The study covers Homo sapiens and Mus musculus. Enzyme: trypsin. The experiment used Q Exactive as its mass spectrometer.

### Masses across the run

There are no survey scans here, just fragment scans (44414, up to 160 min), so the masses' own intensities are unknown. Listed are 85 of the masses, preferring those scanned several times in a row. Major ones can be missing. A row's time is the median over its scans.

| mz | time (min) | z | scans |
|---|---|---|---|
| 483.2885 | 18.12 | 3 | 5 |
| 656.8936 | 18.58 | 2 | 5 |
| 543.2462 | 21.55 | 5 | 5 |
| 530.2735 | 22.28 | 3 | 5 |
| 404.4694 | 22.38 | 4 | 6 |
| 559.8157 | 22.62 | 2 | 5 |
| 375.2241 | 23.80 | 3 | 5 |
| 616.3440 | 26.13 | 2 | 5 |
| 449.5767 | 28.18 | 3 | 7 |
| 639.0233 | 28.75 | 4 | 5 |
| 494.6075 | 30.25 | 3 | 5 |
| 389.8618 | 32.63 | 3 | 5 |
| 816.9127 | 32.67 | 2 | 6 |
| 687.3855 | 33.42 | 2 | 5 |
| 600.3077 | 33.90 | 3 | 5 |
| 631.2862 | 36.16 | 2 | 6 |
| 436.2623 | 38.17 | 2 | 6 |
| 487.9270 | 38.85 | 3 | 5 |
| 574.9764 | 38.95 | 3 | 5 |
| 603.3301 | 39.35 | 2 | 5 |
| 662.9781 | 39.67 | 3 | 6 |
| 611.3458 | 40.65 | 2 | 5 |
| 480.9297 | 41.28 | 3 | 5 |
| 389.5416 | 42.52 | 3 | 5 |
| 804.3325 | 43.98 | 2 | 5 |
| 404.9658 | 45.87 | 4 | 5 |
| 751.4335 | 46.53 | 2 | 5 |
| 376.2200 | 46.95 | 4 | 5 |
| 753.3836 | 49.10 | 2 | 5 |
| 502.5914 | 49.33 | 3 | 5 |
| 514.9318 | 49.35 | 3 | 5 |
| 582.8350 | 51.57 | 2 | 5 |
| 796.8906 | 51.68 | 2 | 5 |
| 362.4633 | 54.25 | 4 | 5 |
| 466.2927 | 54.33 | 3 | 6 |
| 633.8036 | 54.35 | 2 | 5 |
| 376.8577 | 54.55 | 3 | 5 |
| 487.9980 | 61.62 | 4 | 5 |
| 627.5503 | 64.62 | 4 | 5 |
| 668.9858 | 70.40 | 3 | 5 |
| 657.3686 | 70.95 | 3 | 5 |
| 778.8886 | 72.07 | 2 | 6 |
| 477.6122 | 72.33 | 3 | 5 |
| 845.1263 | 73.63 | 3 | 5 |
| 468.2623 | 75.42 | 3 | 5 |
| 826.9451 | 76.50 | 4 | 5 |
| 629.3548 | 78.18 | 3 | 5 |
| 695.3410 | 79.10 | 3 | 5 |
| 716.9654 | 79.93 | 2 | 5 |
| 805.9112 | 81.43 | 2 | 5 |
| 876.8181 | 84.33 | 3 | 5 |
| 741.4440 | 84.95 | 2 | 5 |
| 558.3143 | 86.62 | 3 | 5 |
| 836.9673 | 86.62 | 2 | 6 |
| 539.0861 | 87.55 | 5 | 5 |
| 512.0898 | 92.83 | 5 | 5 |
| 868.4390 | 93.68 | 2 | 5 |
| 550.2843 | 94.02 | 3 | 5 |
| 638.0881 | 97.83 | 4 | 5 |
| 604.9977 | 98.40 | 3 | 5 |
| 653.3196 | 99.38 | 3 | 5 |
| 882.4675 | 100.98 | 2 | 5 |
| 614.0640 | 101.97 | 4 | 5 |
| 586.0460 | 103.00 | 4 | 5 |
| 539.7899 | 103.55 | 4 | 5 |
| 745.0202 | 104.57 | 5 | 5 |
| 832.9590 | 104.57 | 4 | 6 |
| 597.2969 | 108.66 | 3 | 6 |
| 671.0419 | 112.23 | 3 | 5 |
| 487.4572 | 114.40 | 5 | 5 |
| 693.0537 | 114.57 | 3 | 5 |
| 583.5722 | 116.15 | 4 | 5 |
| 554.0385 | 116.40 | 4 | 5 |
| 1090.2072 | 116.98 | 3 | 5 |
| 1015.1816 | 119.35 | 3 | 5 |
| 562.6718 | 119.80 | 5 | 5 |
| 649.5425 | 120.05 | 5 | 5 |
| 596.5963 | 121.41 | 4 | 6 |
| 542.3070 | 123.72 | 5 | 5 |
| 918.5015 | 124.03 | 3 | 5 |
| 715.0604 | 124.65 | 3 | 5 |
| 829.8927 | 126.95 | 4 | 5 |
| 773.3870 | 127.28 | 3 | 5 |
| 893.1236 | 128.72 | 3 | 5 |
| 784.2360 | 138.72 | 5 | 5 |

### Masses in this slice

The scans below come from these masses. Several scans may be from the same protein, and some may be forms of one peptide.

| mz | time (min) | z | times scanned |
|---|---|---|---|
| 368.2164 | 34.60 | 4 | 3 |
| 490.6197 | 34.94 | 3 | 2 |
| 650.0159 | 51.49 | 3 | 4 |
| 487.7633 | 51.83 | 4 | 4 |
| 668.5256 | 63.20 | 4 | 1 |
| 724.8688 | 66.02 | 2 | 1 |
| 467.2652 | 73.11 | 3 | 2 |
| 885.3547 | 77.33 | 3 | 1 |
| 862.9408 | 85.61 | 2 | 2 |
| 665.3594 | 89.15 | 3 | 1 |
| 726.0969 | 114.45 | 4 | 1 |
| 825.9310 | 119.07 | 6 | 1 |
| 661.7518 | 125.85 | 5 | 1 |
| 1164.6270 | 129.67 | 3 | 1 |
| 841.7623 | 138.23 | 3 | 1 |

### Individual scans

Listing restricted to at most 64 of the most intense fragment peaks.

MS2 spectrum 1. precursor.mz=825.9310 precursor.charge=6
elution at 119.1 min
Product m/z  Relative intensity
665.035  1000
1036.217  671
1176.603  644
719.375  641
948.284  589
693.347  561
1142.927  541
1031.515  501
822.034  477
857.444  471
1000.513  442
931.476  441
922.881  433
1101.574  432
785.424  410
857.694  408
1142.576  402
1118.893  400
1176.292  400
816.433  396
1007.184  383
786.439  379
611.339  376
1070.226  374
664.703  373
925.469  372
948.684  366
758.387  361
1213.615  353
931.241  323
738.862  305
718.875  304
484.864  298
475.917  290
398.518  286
Likeliest peptide: not identified

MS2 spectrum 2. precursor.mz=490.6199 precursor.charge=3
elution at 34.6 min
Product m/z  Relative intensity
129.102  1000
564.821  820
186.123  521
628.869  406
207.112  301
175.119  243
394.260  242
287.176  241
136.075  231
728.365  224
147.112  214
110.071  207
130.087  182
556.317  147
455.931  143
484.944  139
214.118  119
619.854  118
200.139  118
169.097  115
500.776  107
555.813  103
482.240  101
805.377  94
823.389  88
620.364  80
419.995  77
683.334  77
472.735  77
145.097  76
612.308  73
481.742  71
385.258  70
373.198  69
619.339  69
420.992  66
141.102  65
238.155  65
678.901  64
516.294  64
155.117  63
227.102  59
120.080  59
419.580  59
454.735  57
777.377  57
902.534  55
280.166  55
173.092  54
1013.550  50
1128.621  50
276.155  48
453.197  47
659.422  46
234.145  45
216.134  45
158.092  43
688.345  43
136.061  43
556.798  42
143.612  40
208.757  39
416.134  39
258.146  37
Likeliest peptide: NVKPEDVKRVASK (confidence 0.99)
Source protein: Mitochondrial-processing peptidase subunit alpha (PMPCA, Q10713)
Ions assigned: 129.102 = y1-H2O | 130.087 = y1-NH3 | 147.112 = y1 | 186.123 = a2 | 214.118 = b2 | 216.134 = y2-H2O | 227.102 = PE internal | 234.145 = y2 | 258.146 = VAS internal | 385.258 = y7-H2O^2 | 394.260 = y7^2 | 419.580 = y11^3 | 484.944 = parent-NH3^3 | 516.294 = y9^2 | 555.813 = y10-H2O^2 | 564.821 = y10^2 | 628.869 = y11^2 | 683.334 = b6 | 902.534 = y8

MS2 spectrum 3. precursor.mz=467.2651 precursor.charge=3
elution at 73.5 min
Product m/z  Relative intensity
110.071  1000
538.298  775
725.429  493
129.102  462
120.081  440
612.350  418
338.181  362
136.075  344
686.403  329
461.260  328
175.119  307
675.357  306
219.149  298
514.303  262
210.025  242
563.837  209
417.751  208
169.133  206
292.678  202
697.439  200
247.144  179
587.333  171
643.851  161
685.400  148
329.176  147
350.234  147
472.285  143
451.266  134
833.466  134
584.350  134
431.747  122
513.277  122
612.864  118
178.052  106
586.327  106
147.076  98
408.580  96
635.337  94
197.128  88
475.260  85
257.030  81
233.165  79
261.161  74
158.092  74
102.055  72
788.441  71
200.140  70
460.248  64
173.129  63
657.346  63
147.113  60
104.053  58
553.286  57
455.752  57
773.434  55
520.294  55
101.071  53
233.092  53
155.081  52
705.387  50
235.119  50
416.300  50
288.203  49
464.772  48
Likeliest peptide: INREVLHSYLR (confidence 0.99)
Source protein: Mitochondrial-processing peptidase subunit alpha (PMPCA, Q10713)
Ions assigned: 102.055 = immonium E | 110.071 = immonium H | 136.075 = immonium Y | 158.092 = y1-NH3 | 175.119 = y1 | 200.140 = a2 | 288.203 = y2 | 329.176 = y5-H2O^2 | 338.181 = y5^2 | 431.747 = b7^2 | 451.266 = y3 | 461.260 = parent-H2O^3 | 475.260 = b8^2 | 513.277 = b4 | 538.298 = y4 | 584.350 = a5 | 612.350 = b5 | 635.337 = y10-NH3^2 | 643.851 = y10^2 | 657.346 = y5-H2O | 675.357 = y5 | 697.439 = a6 | 725.429 = b6 | 788.441 = y6

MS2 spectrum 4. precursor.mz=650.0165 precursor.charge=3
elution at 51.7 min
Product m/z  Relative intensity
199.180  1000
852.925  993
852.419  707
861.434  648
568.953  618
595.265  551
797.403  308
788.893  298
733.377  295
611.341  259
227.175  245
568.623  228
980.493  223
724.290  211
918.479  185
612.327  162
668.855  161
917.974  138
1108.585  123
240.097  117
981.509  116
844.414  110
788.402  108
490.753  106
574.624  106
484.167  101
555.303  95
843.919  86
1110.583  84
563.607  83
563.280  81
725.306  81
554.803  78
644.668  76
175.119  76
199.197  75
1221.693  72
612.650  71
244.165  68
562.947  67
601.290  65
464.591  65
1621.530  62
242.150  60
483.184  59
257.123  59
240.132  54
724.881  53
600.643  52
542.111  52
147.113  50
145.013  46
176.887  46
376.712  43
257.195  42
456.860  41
Likeliest peptide: LIQQEDIKKKEPYC[Carbamidomethyl]R (confidence 0.99)
Source protein: L-2-hydroxyglutarate dehydrogenase, mitochondrial (L2HGDH, Q9H9P8)
Ions assigned: 175.119 = y1 | 199.180 = a2 | 227.175 = b2 | 242.150 = IQ internal | 257.123 = QQ internal | 257.195 = KK internal | 490.753 = y7^2 | 554.803 = y8^2 | 555.303 = y8^2 isotope | 574.624 = y13^3 | 595.265 = y4 | 611.341 = y9^2 | 612.327 = b5 | 668.855 = y10^2 | 733.377 = y11^2 | 788.402 = y12-H2O^2 | 788.893 = y12-NH3^2 | 797.403 = y12^2 | 852.925 = y13-NH3^2 | 861.434 = y13^2 | 917.974 = y14^2 | 918.479 = y14^2 isotope | 980.493 = y7 | 1108.585 = y8 | 1221.693 = y9

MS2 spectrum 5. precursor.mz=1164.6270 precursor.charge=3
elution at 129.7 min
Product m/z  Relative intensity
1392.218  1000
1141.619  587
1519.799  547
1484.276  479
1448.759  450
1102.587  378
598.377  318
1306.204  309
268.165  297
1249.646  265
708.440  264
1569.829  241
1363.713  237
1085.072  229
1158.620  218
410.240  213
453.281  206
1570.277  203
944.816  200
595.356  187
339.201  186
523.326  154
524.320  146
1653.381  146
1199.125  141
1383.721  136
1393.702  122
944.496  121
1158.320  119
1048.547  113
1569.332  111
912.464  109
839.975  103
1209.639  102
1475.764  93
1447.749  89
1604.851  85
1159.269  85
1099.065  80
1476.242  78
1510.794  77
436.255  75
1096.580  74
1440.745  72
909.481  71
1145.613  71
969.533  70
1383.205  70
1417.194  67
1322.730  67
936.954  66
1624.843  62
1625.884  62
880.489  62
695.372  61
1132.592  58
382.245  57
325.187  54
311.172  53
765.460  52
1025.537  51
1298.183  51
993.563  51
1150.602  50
Likeliest peptide: GKPAVAALGDLTDLPTYEHIQTALSSKDGRLPR with an M+1 precursor (confidence 0.99)
Source protein: Mitochondrial-processing peptidase subunit alpha (PMPCA, Q10713)
Ions assigned: 268.165 = PAV internal | 339.201 = PAVA internal | 410.240 = PAVAA internal | 436.255 = b5-NH3 | 453.281 = b5 | 523.326 = PAVAAL internal | 524.320 = b6 | 595.356 = b7 | 598.377 = y5 | 708.440 = b8 | 765.460 = b9 | 839.975 = y15^2 | 880.489 = b10 | 993.563 = b11 | 1085.072 = y19^2 | 1102.587 = y31^3 | 1141.619 = y20^2 | 1158.620 = parent-NH3^3 | 1199.125 = y21^2 | 1209.639 = b13 | 1249.646 = y22^2 | 1306.204 = y23^2 | 1322.730 = b14 | 1363.713 = y24^2 | 1383.205 = y25-H2O^2 | 1383.721 = y25-NH3^2 | 1392.218 = y25^2 | 1448.759 = y26^2 | 1475.764 = b29^2 | 1484.276 = y27^2 | 1510.794 = y28-H2O^2 | 1519.799 = y28^2 | 1569.332 = y29^2 | 1569.829 = y29^2 isotope | 1604.851 = y30^2 | 1653.381 = y31^2

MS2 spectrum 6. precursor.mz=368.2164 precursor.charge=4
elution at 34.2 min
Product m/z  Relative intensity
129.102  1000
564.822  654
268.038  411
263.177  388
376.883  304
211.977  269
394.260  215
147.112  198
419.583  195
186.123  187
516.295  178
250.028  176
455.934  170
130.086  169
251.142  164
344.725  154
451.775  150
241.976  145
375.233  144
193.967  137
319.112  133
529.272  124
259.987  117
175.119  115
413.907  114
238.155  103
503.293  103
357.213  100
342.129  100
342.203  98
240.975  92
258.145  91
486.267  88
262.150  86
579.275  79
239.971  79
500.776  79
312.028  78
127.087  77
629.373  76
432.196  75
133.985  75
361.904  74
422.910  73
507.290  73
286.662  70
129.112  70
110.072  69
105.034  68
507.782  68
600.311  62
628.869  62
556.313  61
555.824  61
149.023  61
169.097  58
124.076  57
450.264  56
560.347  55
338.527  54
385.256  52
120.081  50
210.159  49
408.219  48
The same neutral mass as scan 2, in a different charge state and at about the same time. The peaks in common include scan 2's y1, y7^2, y9^2, y10^2, y11^2 and y11^3.
Likeliest peptide: NVKPEDVKRVASK (confidence 0.99)
Source protein: Mitochondrial-processing peptidase subunit alpha (PMPCA, Q10713)
Ions assigned: 129.102 = y1-H2O | 129.112 = immonium R | 130.086 = y1-NH3 | 147.112 = y1 | 186.123 = a2 | 258.145 = VAS internal | 263.177 = y7^3 | 342.129 = PED internal | 344.725 = y6^2 | 376.883 = y10^3 | 385.256 = y7-H2O^2 | 394.260 = y7^2 | 419.583 = y11^3 | 451.775 = y8^2 | 507.290 = y9-H2O^2 | 507.782 = y9-NH3^2 | 516.295 = y9^2 | 556.313 = y10-NH3^2 | 560.347 = y5 | 564.822 = y10^2 | 628.869 = y11^2 | 629.373 = y11^2 isotope
Probably mixed in: ASRDVAQLSR (3+, m/z 368.20): 175.119 = y1 | 262.150 = y2 | 375.233 = y3 | 503.293 = y4 | 529.272 = b5 | 600.311 = b6

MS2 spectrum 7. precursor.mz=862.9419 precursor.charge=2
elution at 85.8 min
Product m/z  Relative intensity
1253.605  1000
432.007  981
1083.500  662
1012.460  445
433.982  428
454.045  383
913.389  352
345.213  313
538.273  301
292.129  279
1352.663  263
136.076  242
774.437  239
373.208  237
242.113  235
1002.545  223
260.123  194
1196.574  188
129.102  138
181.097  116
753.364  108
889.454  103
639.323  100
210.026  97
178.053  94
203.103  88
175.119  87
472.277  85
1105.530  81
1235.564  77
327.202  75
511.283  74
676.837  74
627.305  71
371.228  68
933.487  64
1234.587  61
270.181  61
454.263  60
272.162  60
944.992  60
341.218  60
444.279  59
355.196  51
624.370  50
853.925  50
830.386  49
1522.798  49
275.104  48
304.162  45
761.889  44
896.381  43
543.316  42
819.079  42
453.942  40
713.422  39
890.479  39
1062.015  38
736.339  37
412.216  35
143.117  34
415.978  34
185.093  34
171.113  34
Likeliest peptide: TTGLVGLAVC[Carbamidomethyl]NTPHER (confidence 0.99)
Source protein: NADH dehydrogenase [ubiquinone] 1 alpha subcomplex subunit 5 (NDUFA5, Q16718)
Ions assigned: 143.117 = GL-CO internal | 171.113 = GL internal | 175.119 = y1 | 185.093 = b2-H2O | 203.103 = b2 | 242.113 = b3-H2O | 260.123 = b3 | 270.181 = GLV internal | 272.162 = TGL internal | 304.162 = y2 | 327.202 = GLVG internal | 341.218 = VGLA internal | 345.213 = a4 | 355.196 = b4-H2O | 371.228 = TGLV internal | 373.208 = b4 | 444.279 = a5 | 454.263 = b5-H2O | 472.277 = b5 | 511.283 = b6-H2O | 538.273 = y4 | 624.370 = b7-H2O | 627.305 = y11^2 | 639.323 = y5 | 676.837 = y12^2 | 713.422 = b8 | 736.339 = y6-NH3 | 753.364 = y6 | 761.889 = y14^2 | 853.925 = parent-H2O^2 | 913.389 = y7 | 1012.460 = y8 | 1083.500 = y9 | 1196.574 = y10 | 1253.605 = y11 | 1352.663 = y12

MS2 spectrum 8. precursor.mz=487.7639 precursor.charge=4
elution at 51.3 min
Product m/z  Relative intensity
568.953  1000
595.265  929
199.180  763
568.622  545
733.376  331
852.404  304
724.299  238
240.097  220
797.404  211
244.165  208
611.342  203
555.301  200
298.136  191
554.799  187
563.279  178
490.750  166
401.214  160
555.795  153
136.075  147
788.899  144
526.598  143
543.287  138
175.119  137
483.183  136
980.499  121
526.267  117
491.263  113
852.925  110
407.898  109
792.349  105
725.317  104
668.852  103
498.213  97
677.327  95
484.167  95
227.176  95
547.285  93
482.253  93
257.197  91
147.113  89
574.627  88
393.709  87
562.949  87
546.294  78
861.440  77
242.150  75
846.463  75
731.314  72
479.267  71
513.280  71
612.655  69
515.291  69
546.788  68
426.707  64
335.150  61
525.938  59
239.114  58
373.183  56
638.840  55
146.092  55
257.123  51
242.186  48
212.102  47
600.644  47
The same neutral mass as scan 4, at another charge and at about the same time. Recurring here: that scan's y7^2, y8^2, y9^2, y10^2, y11^2, y12^2, y13^2 and y13^3.
Likeliest peptide: LIQQEDIKKKEPYC[Carbamidomethyl]R (confidence 0.99)
Source protein: L-2-hydroxyglutarate dehydrogenase, mitochondrial (L2HGDH, Q9H9P8)
Ions assigned: 136.075 = immonium Y | 175.119 = y1 | 199.180 = a2 | 227.176 = b2 | 242.150 = IQ internal | 242.186 = IK internal | 257.123 = QQ internal | 257.197 = KK internal | 298.136 = y4^2 | 335.150 = y2 | 407.898 = y9^3 | 426.707 = y6^2 | 490.750 = y7^2 | 498.213 = y3 | 554.799 = y8^2 | 555.301 = y8^2 isotope | 574.627 = y13^3 | 595.265 = y4 | 611.342 = y9^2 | 668.852 = y10^2 | 733.376 = y11^2 | 788.899 = y12-NH3^2 | 797.404 = y12^2 | 852.404 = y6 | 852.925 = y13-NH3^2 | 861.440 = y13^2 | 980.499 = y7

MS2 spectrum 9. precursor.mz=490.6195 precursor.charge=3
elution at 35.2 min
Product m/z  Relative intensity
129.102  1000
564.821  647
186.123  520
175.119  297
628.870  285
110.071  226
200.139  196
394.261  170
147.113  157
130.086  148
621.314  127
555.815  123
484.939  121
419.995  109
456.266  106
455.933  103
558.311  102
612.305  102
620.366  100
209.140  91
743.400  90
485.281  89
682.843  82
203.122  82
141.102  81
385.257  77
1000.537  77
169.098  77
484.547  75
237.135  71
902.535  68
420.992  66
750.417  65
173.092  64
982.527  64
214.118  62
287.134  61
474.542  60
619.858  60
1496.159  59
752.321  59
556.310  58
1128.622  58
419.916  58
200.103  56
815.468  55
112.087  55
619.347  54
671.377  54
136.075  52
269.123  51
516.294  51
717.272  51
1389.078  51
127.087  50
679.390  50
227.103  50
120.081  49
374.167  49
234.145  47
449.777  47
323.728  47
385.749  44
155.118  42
The same neutral mass as scan 6, in a different charge state. Recurring here: that scan's y1, y7^2, y9^2, y10^2 and y11^2.
Likeliest peptide: NVKPEDVKRVASK (confidence 0.99)
Source protein: Mitochondrial-processing peptidase subunit alpha (PMPCA, Q10713)
Ions assigned: 112.087 = immonium R-NH3 | 129.102 = y1-H2O | 130.086 = y1-NH3 | 147.113 = y1 | 186.123 = a2 | 214.118 = b2 | 234.145 = y2 | 385.257 = y7-H2O^2 | 385.749 = y7-NH3^2 | 394.261 = y7^2 | 484.939 = parent-NH3^3 | 516.294 = y9^2 | 555.815 = y10-H2O^2 | 556.310 = y10-NH3^2 | 564.821 = y10^2 | 619.858 = y11-H2O^2 | 628.870 = y11^2 | 902.535 = y8

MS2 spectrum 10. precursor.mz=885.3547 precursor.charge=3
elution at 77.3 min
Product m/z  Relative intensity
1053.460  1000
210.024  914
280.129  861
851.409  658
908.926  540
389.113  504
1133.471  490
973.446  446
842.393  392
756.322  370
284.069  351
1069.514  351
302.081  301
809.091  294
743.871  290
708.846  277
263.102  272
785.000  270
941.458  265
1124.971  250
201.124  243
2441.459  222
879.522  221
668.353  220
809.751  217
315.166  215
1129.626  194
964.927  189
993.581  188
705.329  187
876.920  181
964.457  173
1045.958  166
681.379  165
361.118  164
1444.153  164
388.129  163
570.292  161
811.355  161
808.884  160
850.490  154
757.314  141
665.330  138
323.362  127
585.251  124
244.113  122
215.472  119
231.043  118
Likeliest peptide: C[Pyro-carbamidomethyl]SASC[Carbamidomethyl]C[Carbamidomethyl]EDSQASMKQVHQC[Carbamidomethyl]IER (confidence 0.75) or anything else (confidence 0.25)
Source protein: Protein FAM136A (FAM136A, Q96C01), if the peptide is right
Ions assigned: 231.043 = b2 | 284.069 = b3-H2O | 302.081 = b3 | 361.118 = a4 | 389.113 = b4 | 705.329 = y5 | 743.871 = y12^2 | 785.000 = y19^3 | 842.393 = y6 | 851.409 = y14^2 | 908.926 = y15^2 | 941.458 = y7 | 964.927 = y16-NH3^2 | 973.446 = y16^2 | 1053.460 = y17^2 | 1069.514 = y8 | 1124.971 = y18-NH3^2 | 1133.471 = y18^2

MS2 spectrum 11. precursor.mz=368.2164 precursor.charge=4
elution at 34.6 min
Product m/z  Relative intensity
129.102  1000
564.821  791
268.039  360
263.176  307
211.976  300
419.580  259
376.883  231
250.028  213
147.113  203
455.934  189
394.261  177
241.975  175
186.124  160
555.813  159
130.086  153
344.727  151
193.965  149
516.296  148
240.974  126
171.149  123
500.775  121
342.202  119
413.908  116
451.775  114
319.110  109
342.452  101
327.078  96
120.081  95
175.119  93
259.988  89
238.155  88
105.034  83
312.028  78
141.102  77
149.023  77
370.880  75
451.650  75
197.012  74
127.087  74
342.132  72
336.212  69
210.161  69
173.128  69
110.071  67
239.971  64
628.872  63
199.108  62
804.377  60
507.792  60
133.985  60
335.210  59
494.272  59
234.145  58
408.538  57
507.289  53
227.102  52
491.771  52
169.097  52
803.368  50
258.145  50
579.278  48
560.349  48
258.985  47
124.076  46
Same precursor as scan 6 and at about the same time. The peaks in common include scan 6's y7^2, y7^3, y8^2, y9^2, y10^2, y10^3, y11^2 and y11^3.
Likeliest peptide: NVKPEDVKRVASK (confidence 0.99)
Source protein: Mitochondrial-processing peptidase subunit alpha (PMPCA, Q10713)
Ions assigned: 129.102 = y1-H2O | 130.086 = y1-NH3 | 147.113 = y1 | 186.124 = a2 | 234.145 = y2 | 258.145 = VAS internal | 263.176 = y7^3 | 336.212 = y6-NH3^2 | 342.132 = PED internal | 344.727 = y6^2 | 376.883 = y10^3 | 394.261 = y7^2 | 419.580 = y11^3 | 451.775 = y8^2 | 507.289 = y9-H2O^2 | 507.792 = y9-H2O^2 isotope | 516.296 = y9^2 | 555.813 = y10-H2O^2 | 560.349 = y5 | 564.821 = y10^2 | 628.872 = y11^2

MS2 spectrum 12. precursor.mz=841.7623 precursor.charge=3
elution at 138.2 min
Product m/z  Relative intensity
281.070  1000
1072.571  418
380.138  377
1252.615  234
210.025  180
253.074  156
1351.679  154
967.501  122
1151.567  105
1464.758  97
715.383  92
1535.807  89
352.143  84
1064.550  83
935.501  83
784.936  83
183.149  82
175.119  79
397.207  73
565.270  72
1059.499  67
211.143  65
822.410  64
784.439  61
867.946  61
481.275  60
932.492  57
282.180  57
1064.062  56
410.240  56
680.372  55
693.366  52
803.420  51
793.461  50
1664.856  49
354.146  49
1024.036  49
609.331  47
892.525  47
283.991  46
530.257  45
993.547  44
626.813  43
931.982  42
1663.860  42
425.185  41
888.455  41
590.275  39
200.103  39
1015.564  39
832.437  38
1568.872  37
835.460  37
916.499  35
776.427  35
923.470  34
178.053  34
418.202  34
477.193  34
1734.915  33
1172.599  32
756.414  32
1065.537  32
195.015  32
Likeliest peptide: C[Pyro-carbamidomethyl]HVPLAQAQALVTSELEKFQDR (confidence 0.75) or anything else (confidence 0.25)
Source protein: Protein FAM136A (FAM136A, Q96C01), if the peptide is right
Ions assigned: 175.119 = y1 | 183.149 = PL-CO internal | 200.103 = AQ internal | 211.143 = PL internal | 253.074 = a2 | 281.070 = b2 | 282.180 = PLA internal | 352.143 = a3 | 380.138 = b3 | 410.240 = PLAQ internal | 418.202 = y3 | 477.193 = b4 | 481.275 = PLAQA internal | 530.257 = b10^2 | 565.270 = y4 | 590.275 = b5 | 609.331 = PLAQAQ internal | 626.813 = y10^2 | 693.366 = y5 | 715.383 = y19^3 | 822.410 = y6 | 832.437 = y14^2 | 867.946 = y15^2 | 923.470 = y16-NH3^2 | 931.982 = y16^2 | 935.501 = y7 | 967.501 = y17^2 | 1024.036 = y18^2 | 1059.499 = b10 | 1064.062 = y19-NH3^2 | 1064.550 = y8 | 1072.571 = y19^2 | 1151.567 = y9 | 1172.599 = b11 | 1252.615 = y10 | 1351.679 = y11 | 1464.758 = y12 | 1535.807 = y13 | 1663.860 = y14 | 1664.856 = y14 isotope | 1734.915 = y15

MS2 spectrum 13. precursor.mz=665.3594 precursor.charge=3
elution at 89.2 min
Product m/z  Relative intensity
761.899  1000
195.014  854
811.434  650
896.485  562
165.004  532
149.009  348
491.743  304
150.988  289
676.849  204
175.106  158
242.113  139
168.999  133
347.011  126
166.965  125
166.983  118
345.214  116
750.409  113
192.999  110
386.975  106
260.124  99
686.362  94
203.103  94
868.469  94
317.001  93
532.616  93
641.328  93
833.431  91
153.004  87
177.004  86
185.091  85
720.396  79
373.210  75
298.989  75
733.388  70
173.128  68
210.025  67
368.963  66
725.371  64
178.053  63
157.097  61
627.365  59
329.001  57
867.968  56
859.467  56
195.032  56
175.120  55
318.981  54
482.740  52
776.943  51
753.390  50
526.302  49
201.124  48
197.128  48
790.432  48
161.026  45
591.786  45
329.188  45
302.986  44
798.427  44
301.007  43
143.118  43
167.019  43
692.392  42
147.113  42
Compared with scan 7, the neutral mass is about 269.19 Da heavier. Shared peaks include scan 7's b2, b3, b4 and y1. Shifted by that mass, divided by the ion's charge: scan 7's y11^2 to 761.899 (y13^2 here), y12^2 to 811.434 (y14^2 here), y14^2 to 896.485 (y16^2 here).
Likeliest peptide: TTGLVGLAVC[Carbamidomethyl]NTPHERLR (confidence 0.99)
Source protein: NADH dehydrogenase [ubiquinone] 1 alpha subcomplex subunit 5 (NDUFA5, Q16718)
Ions assigned: 157.097 = VG internal | 175.106 = a2 | 175.120 = y1 | 185.091 = b2-H2O | 203.103 = b2 | 242.113 = b3-H2O | 260.124 = b3 | 345.214 = a4 | 373.210 = b4 | 641.328 = y10^2 | 676.849 = y11^2 | 692.392 = y5-H2O | 733.388 = y12^2 | 753.390 = y13-NH3^2 | 761.899 = y13^2 | 790.432 = y6-NH3 | 811.434 = y14^2 | 859.467 = y15-NH3^2 | 867.968 = y15^2 | 868.469 = y15^2 isotope | 896.485 = y16^2

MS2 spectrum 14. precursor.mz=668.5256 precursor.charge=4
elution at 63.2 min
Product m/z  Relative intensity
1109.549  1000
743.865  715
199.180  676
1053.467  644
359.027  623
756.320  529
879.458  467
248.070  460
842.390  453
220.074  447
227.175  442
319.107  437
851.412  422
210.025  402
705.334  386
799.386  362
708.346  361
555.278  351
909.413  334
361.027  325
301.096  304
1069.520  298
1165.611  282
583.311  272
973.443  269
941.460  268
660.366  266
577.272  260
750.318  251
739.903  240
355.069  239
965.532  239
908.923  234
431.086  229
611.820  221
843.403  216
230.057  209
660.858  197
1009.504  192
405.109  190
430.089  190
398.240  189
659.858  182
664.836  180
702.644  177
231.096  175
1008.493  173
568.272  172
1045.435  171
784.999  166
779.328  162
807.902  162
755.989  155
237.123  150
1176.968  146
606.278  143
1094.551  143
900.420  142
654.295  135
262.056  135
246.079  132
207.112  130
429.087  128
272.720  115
Likeliest peptide: C[Carbamidomethyl]SASC[Carbamidomethyl]C[Carbamidomethyl]EDSQASMKQVHQC[Carbamidomethyl]IER (confidence 0.99)
Source protein: Protein FAM136A (FAM136A, Q96C01)
Ions assigned: 220.074 = a2 | 230.057 = b2-H2O | 248.070 = b2 | 301.096 = b3-H2O | 319.107 = b3 | 405.109 = C[Carbamidomethyl]ED internal | 577.272 = y4 | 606.278 = y15^3 | 664.836 = y10^2 | 702.644 = y17^3 | 705.334 = y5 | 708.346 = y11^2 | 743.865 = y12^2 | 755.989 = y18^3 | 784.999 = y19^3 | 799.386 = y13-NH3^2 | 807.902 = y13^2 | 842.390 = y6 | 851.412 = y14^2 | 900.420 = y15-NH3^2 | 908.923 = y15^2 | 941.460 = y7 | 973.443 = y16^2 | 1053.467 = y17^2 | 1069.520 = y8

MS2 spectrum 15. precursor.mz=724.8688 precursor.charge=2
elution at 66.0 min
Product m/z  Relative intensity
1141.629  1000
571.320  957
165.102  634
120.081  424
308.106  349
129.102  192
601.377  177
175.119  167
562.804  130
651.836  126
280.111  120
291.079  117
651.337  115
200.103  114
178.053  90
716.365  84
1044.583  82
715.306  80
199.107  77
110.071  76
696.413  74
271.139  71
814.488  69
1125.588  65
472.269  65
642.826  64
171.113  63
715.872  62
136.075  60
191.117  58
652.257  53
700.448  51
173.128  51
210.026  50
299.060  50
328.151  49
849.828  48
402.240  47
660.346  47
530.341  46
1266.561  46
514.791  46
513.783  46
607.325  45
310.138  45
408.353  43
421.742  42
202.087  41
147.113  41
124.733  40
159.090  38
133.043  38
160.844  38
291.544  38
Likeliest peptide: FC[Carbamidomethyl]PTENVAKINR (confidence 0.99)
Source protein: Mitochondrial-processing peptidase subunit alpha (PMPCA, Q10713)
Ions assigned: 120.081 = immonium F | 133.043 = immonium C(cam) | 171.113 = VA internal | 175.119 = y1 | 199.107 = PT internal | 280.111 = a2 | 308.106 = b2 | 310.138 = PTE-H2O internal | 328.151 = PTE internal | 472.269 = y8^2 | 513.783 = y9-H2O^2 | 530.341 = y4 | 562.804 = y10-NH3^2 | 571.320 = y10^2 | 601.377 = y5 | 642.826 = y11-NH3^2 | 651.337 = y11^2 | 651.836 = y11^2 isotope | 700.448 = y6 | 814.488 = y7 | 1044.583 = y9 | 1141.629 = y10

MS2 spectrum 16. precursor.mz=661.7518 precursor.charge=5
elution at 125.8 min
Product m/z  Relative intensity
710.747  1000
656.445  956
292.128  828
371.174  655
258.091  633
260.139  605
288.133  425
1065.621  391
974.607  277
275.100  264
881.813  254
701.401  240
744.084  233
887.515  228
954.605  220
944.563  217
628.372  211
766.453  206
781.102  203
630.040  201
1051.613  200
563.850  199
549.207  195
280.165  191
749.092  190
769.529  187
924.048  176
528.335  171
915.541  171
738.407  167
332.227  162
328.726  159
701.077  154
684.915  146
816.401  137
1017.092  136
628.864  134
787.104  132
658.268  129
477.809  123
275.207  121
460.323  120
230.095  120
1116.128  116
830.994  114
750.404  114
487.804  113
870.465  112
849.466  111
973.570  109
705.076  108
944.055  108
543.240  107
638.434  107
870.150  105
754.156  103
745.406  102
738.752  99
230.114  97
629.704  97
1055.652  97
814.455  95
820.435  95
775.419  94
Likeliest peptide: YQPC[Carbamidomethyl]LPSTQEDVINKYLEATGQLPVKKGK (confidence 0.99)
Source protein: Elongation factor G, mitochondrial (GFM1, Q96RP9)
Ions assigned: 230.095 = PC[Carbamidomethyl]-CO internal | 230.114 = TQ internal | 258.091 = PC[Carbamidomethyl] internal | 275.100 = b2-NH3 | 292.128 = b2 | 328.726 = y6^2 | 332.227 = y3 | 371.174 = b3-H2O | 460.323 = y4 | 477.809 = y9^2 | 528.335 = y10^2 | 543.240 = PSTQE internal | 549.207 = b4 | 563.850 = y11^2 | 628.372 = y12^2 | 629.704 = y17^3 | 630.040 = y17^3 isotope | 656.445 = y6 | 658.268 = PSTQED internal | 684.915 = y13^2 | 701.077 = y19^3 | 744.084 = y20^3 | 766.453 = y14^2 | 769.529 = y7 | 849.466 = y23^3 | 881.813 = y24^3 | 887.515 = y16^2 | 944.055 = y17^2 | 944.563 = y17^2 isotope | 954.605 = y9 | 1055.652 = y10

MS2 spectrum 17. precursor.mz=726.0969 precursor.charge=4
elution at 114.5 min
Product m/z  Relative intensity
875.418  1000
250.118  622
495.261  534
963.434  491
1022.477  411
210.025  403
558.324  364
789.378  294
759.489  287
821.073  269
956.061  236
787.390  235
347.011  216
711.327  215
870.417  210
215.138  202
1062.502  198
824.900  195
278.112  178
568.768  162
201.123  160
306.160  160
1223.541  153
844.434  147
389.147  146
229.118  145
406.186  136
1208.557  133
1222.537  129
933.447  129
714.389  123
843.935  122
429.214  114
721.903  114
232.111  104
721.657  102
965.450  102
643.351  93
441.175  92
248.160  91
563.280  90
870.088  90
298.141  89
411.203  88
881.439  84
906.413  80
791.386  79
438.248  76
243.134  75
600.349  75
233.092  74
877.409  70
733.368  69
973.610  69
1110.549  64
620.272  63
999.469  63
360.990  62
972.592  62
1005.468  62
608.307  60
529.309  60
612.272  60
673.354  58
Likeliest peptide: NYYTPDRMVLAGVGVEHEHLVDC[Carbamidomethyl]AR (confidence 0.99)
Source protein: Mitochondrial-processing peptidase subunit alpha (PMPCA, Q10713)
Ions assigned: 250.118 = a2 | 278.112 = b2 | 406.186 = y3 | 441.175 = b3 | 568.768 = y9^2 | 620.272 = y5 | 711.327 = y12^2 | 733.368 = y6 | 787.390 = y21^3 | 789.378 = y14^2 | 821.073 = y22^3 | 824.900 = y15^2 | 870.417 = y7 | 875.418 = y23^3 | 881.439 = y16^2 | 999.469 = y8
Probably mixed in: ELWFSDDPNVTK (2+, m/z 725.85): 243.134 = b2 | 248.160 = y2 | 429.214 = b3 | 558.324 = y5 | 673.354 = y6 | 1022.477 = y9 | 1208.557 = y10

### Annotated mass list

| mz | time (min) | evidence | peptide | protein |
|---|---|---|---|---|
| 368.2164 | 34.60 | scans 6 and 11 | NVKPEDVKRVASK | PMPCA |
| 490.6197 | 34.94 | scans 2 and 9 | NVKPEDVKRVASK | PMPCA |
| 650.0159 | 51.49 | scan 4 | LIQQEDIKKKEPYC[Carbamidomethyl]R | L2HGDH |
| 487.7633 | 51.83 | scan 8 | LIQQEDIKKKEPYC[Carbamidomethyl]R | L2HGDH |
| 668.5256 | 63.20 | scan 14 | C[Carbamidomethyl]SASC[Carbamidomethyl]C[Carbamidomethyl]EDSQASMKQVHQC[Carbamidomethyl]IER | FAM136A |
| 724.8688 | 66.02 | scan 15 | FC[Carbamidomethyl]PTENVAKINR | PMPCA |
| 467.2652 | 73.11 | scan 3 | INREVLHSYLR | PMPCA |
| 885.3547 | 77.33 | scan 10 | C[Pyro-carbamidomethyl]SASC[Carbamidomethyl]C[Carbamidomethyl]EDSQASMKQVHQC[Carbamidomethyl]IER (uncertain) | FAM136A, if the peptide is right |
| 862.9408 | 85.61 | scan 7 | TTGLVGLAVC[Carbamidomethyl]NTPHER | NDUFA5 |
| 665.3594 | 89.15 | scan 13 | TTGLVGLAVC[Carbamidomethyl]NTPHERLR | NDUFA5 |
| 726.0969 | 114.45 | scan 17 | NYYTPDRMVLAGVGVEHEHLVDC[Carbamidomethyl]AR | PMPCA |
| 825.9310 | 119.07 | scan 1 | unassigned | - |
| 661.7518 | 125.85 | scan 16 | YQPC[Carbamidomethyl]LPSTQEDVINKYLEATGQLPVKKGK | GFM1 |
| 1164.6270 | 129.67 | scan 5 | GKPAVAALGDLTDLPTYEHIQTALSSKDGRLPR with an M+1 precursor | PMPCA |
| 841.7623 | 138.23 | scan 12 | C[Pyro-carbamidomethyl]HVPLAQAQALVTSELEKFQDR (uncertain) | FAM136A, if the peptide is right |

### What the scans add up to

- Scans 2, 3, 5, 6, 9, 11, 15 and 17: 5 peptides of Mitochondrial-processing peptidase subunit alpha (PMPCA, Q10713). These scans cover residues 224-268, 471-483 and 487-519 of its 525 residues.
- Scans 7 and 13: 2 peptides of NADH dehydrogenase [ubiquinone] 1 alpha subcomplex subunit 5 (NDUFA5, Q16718). These scans cover residues 8-25 of its 116 residues.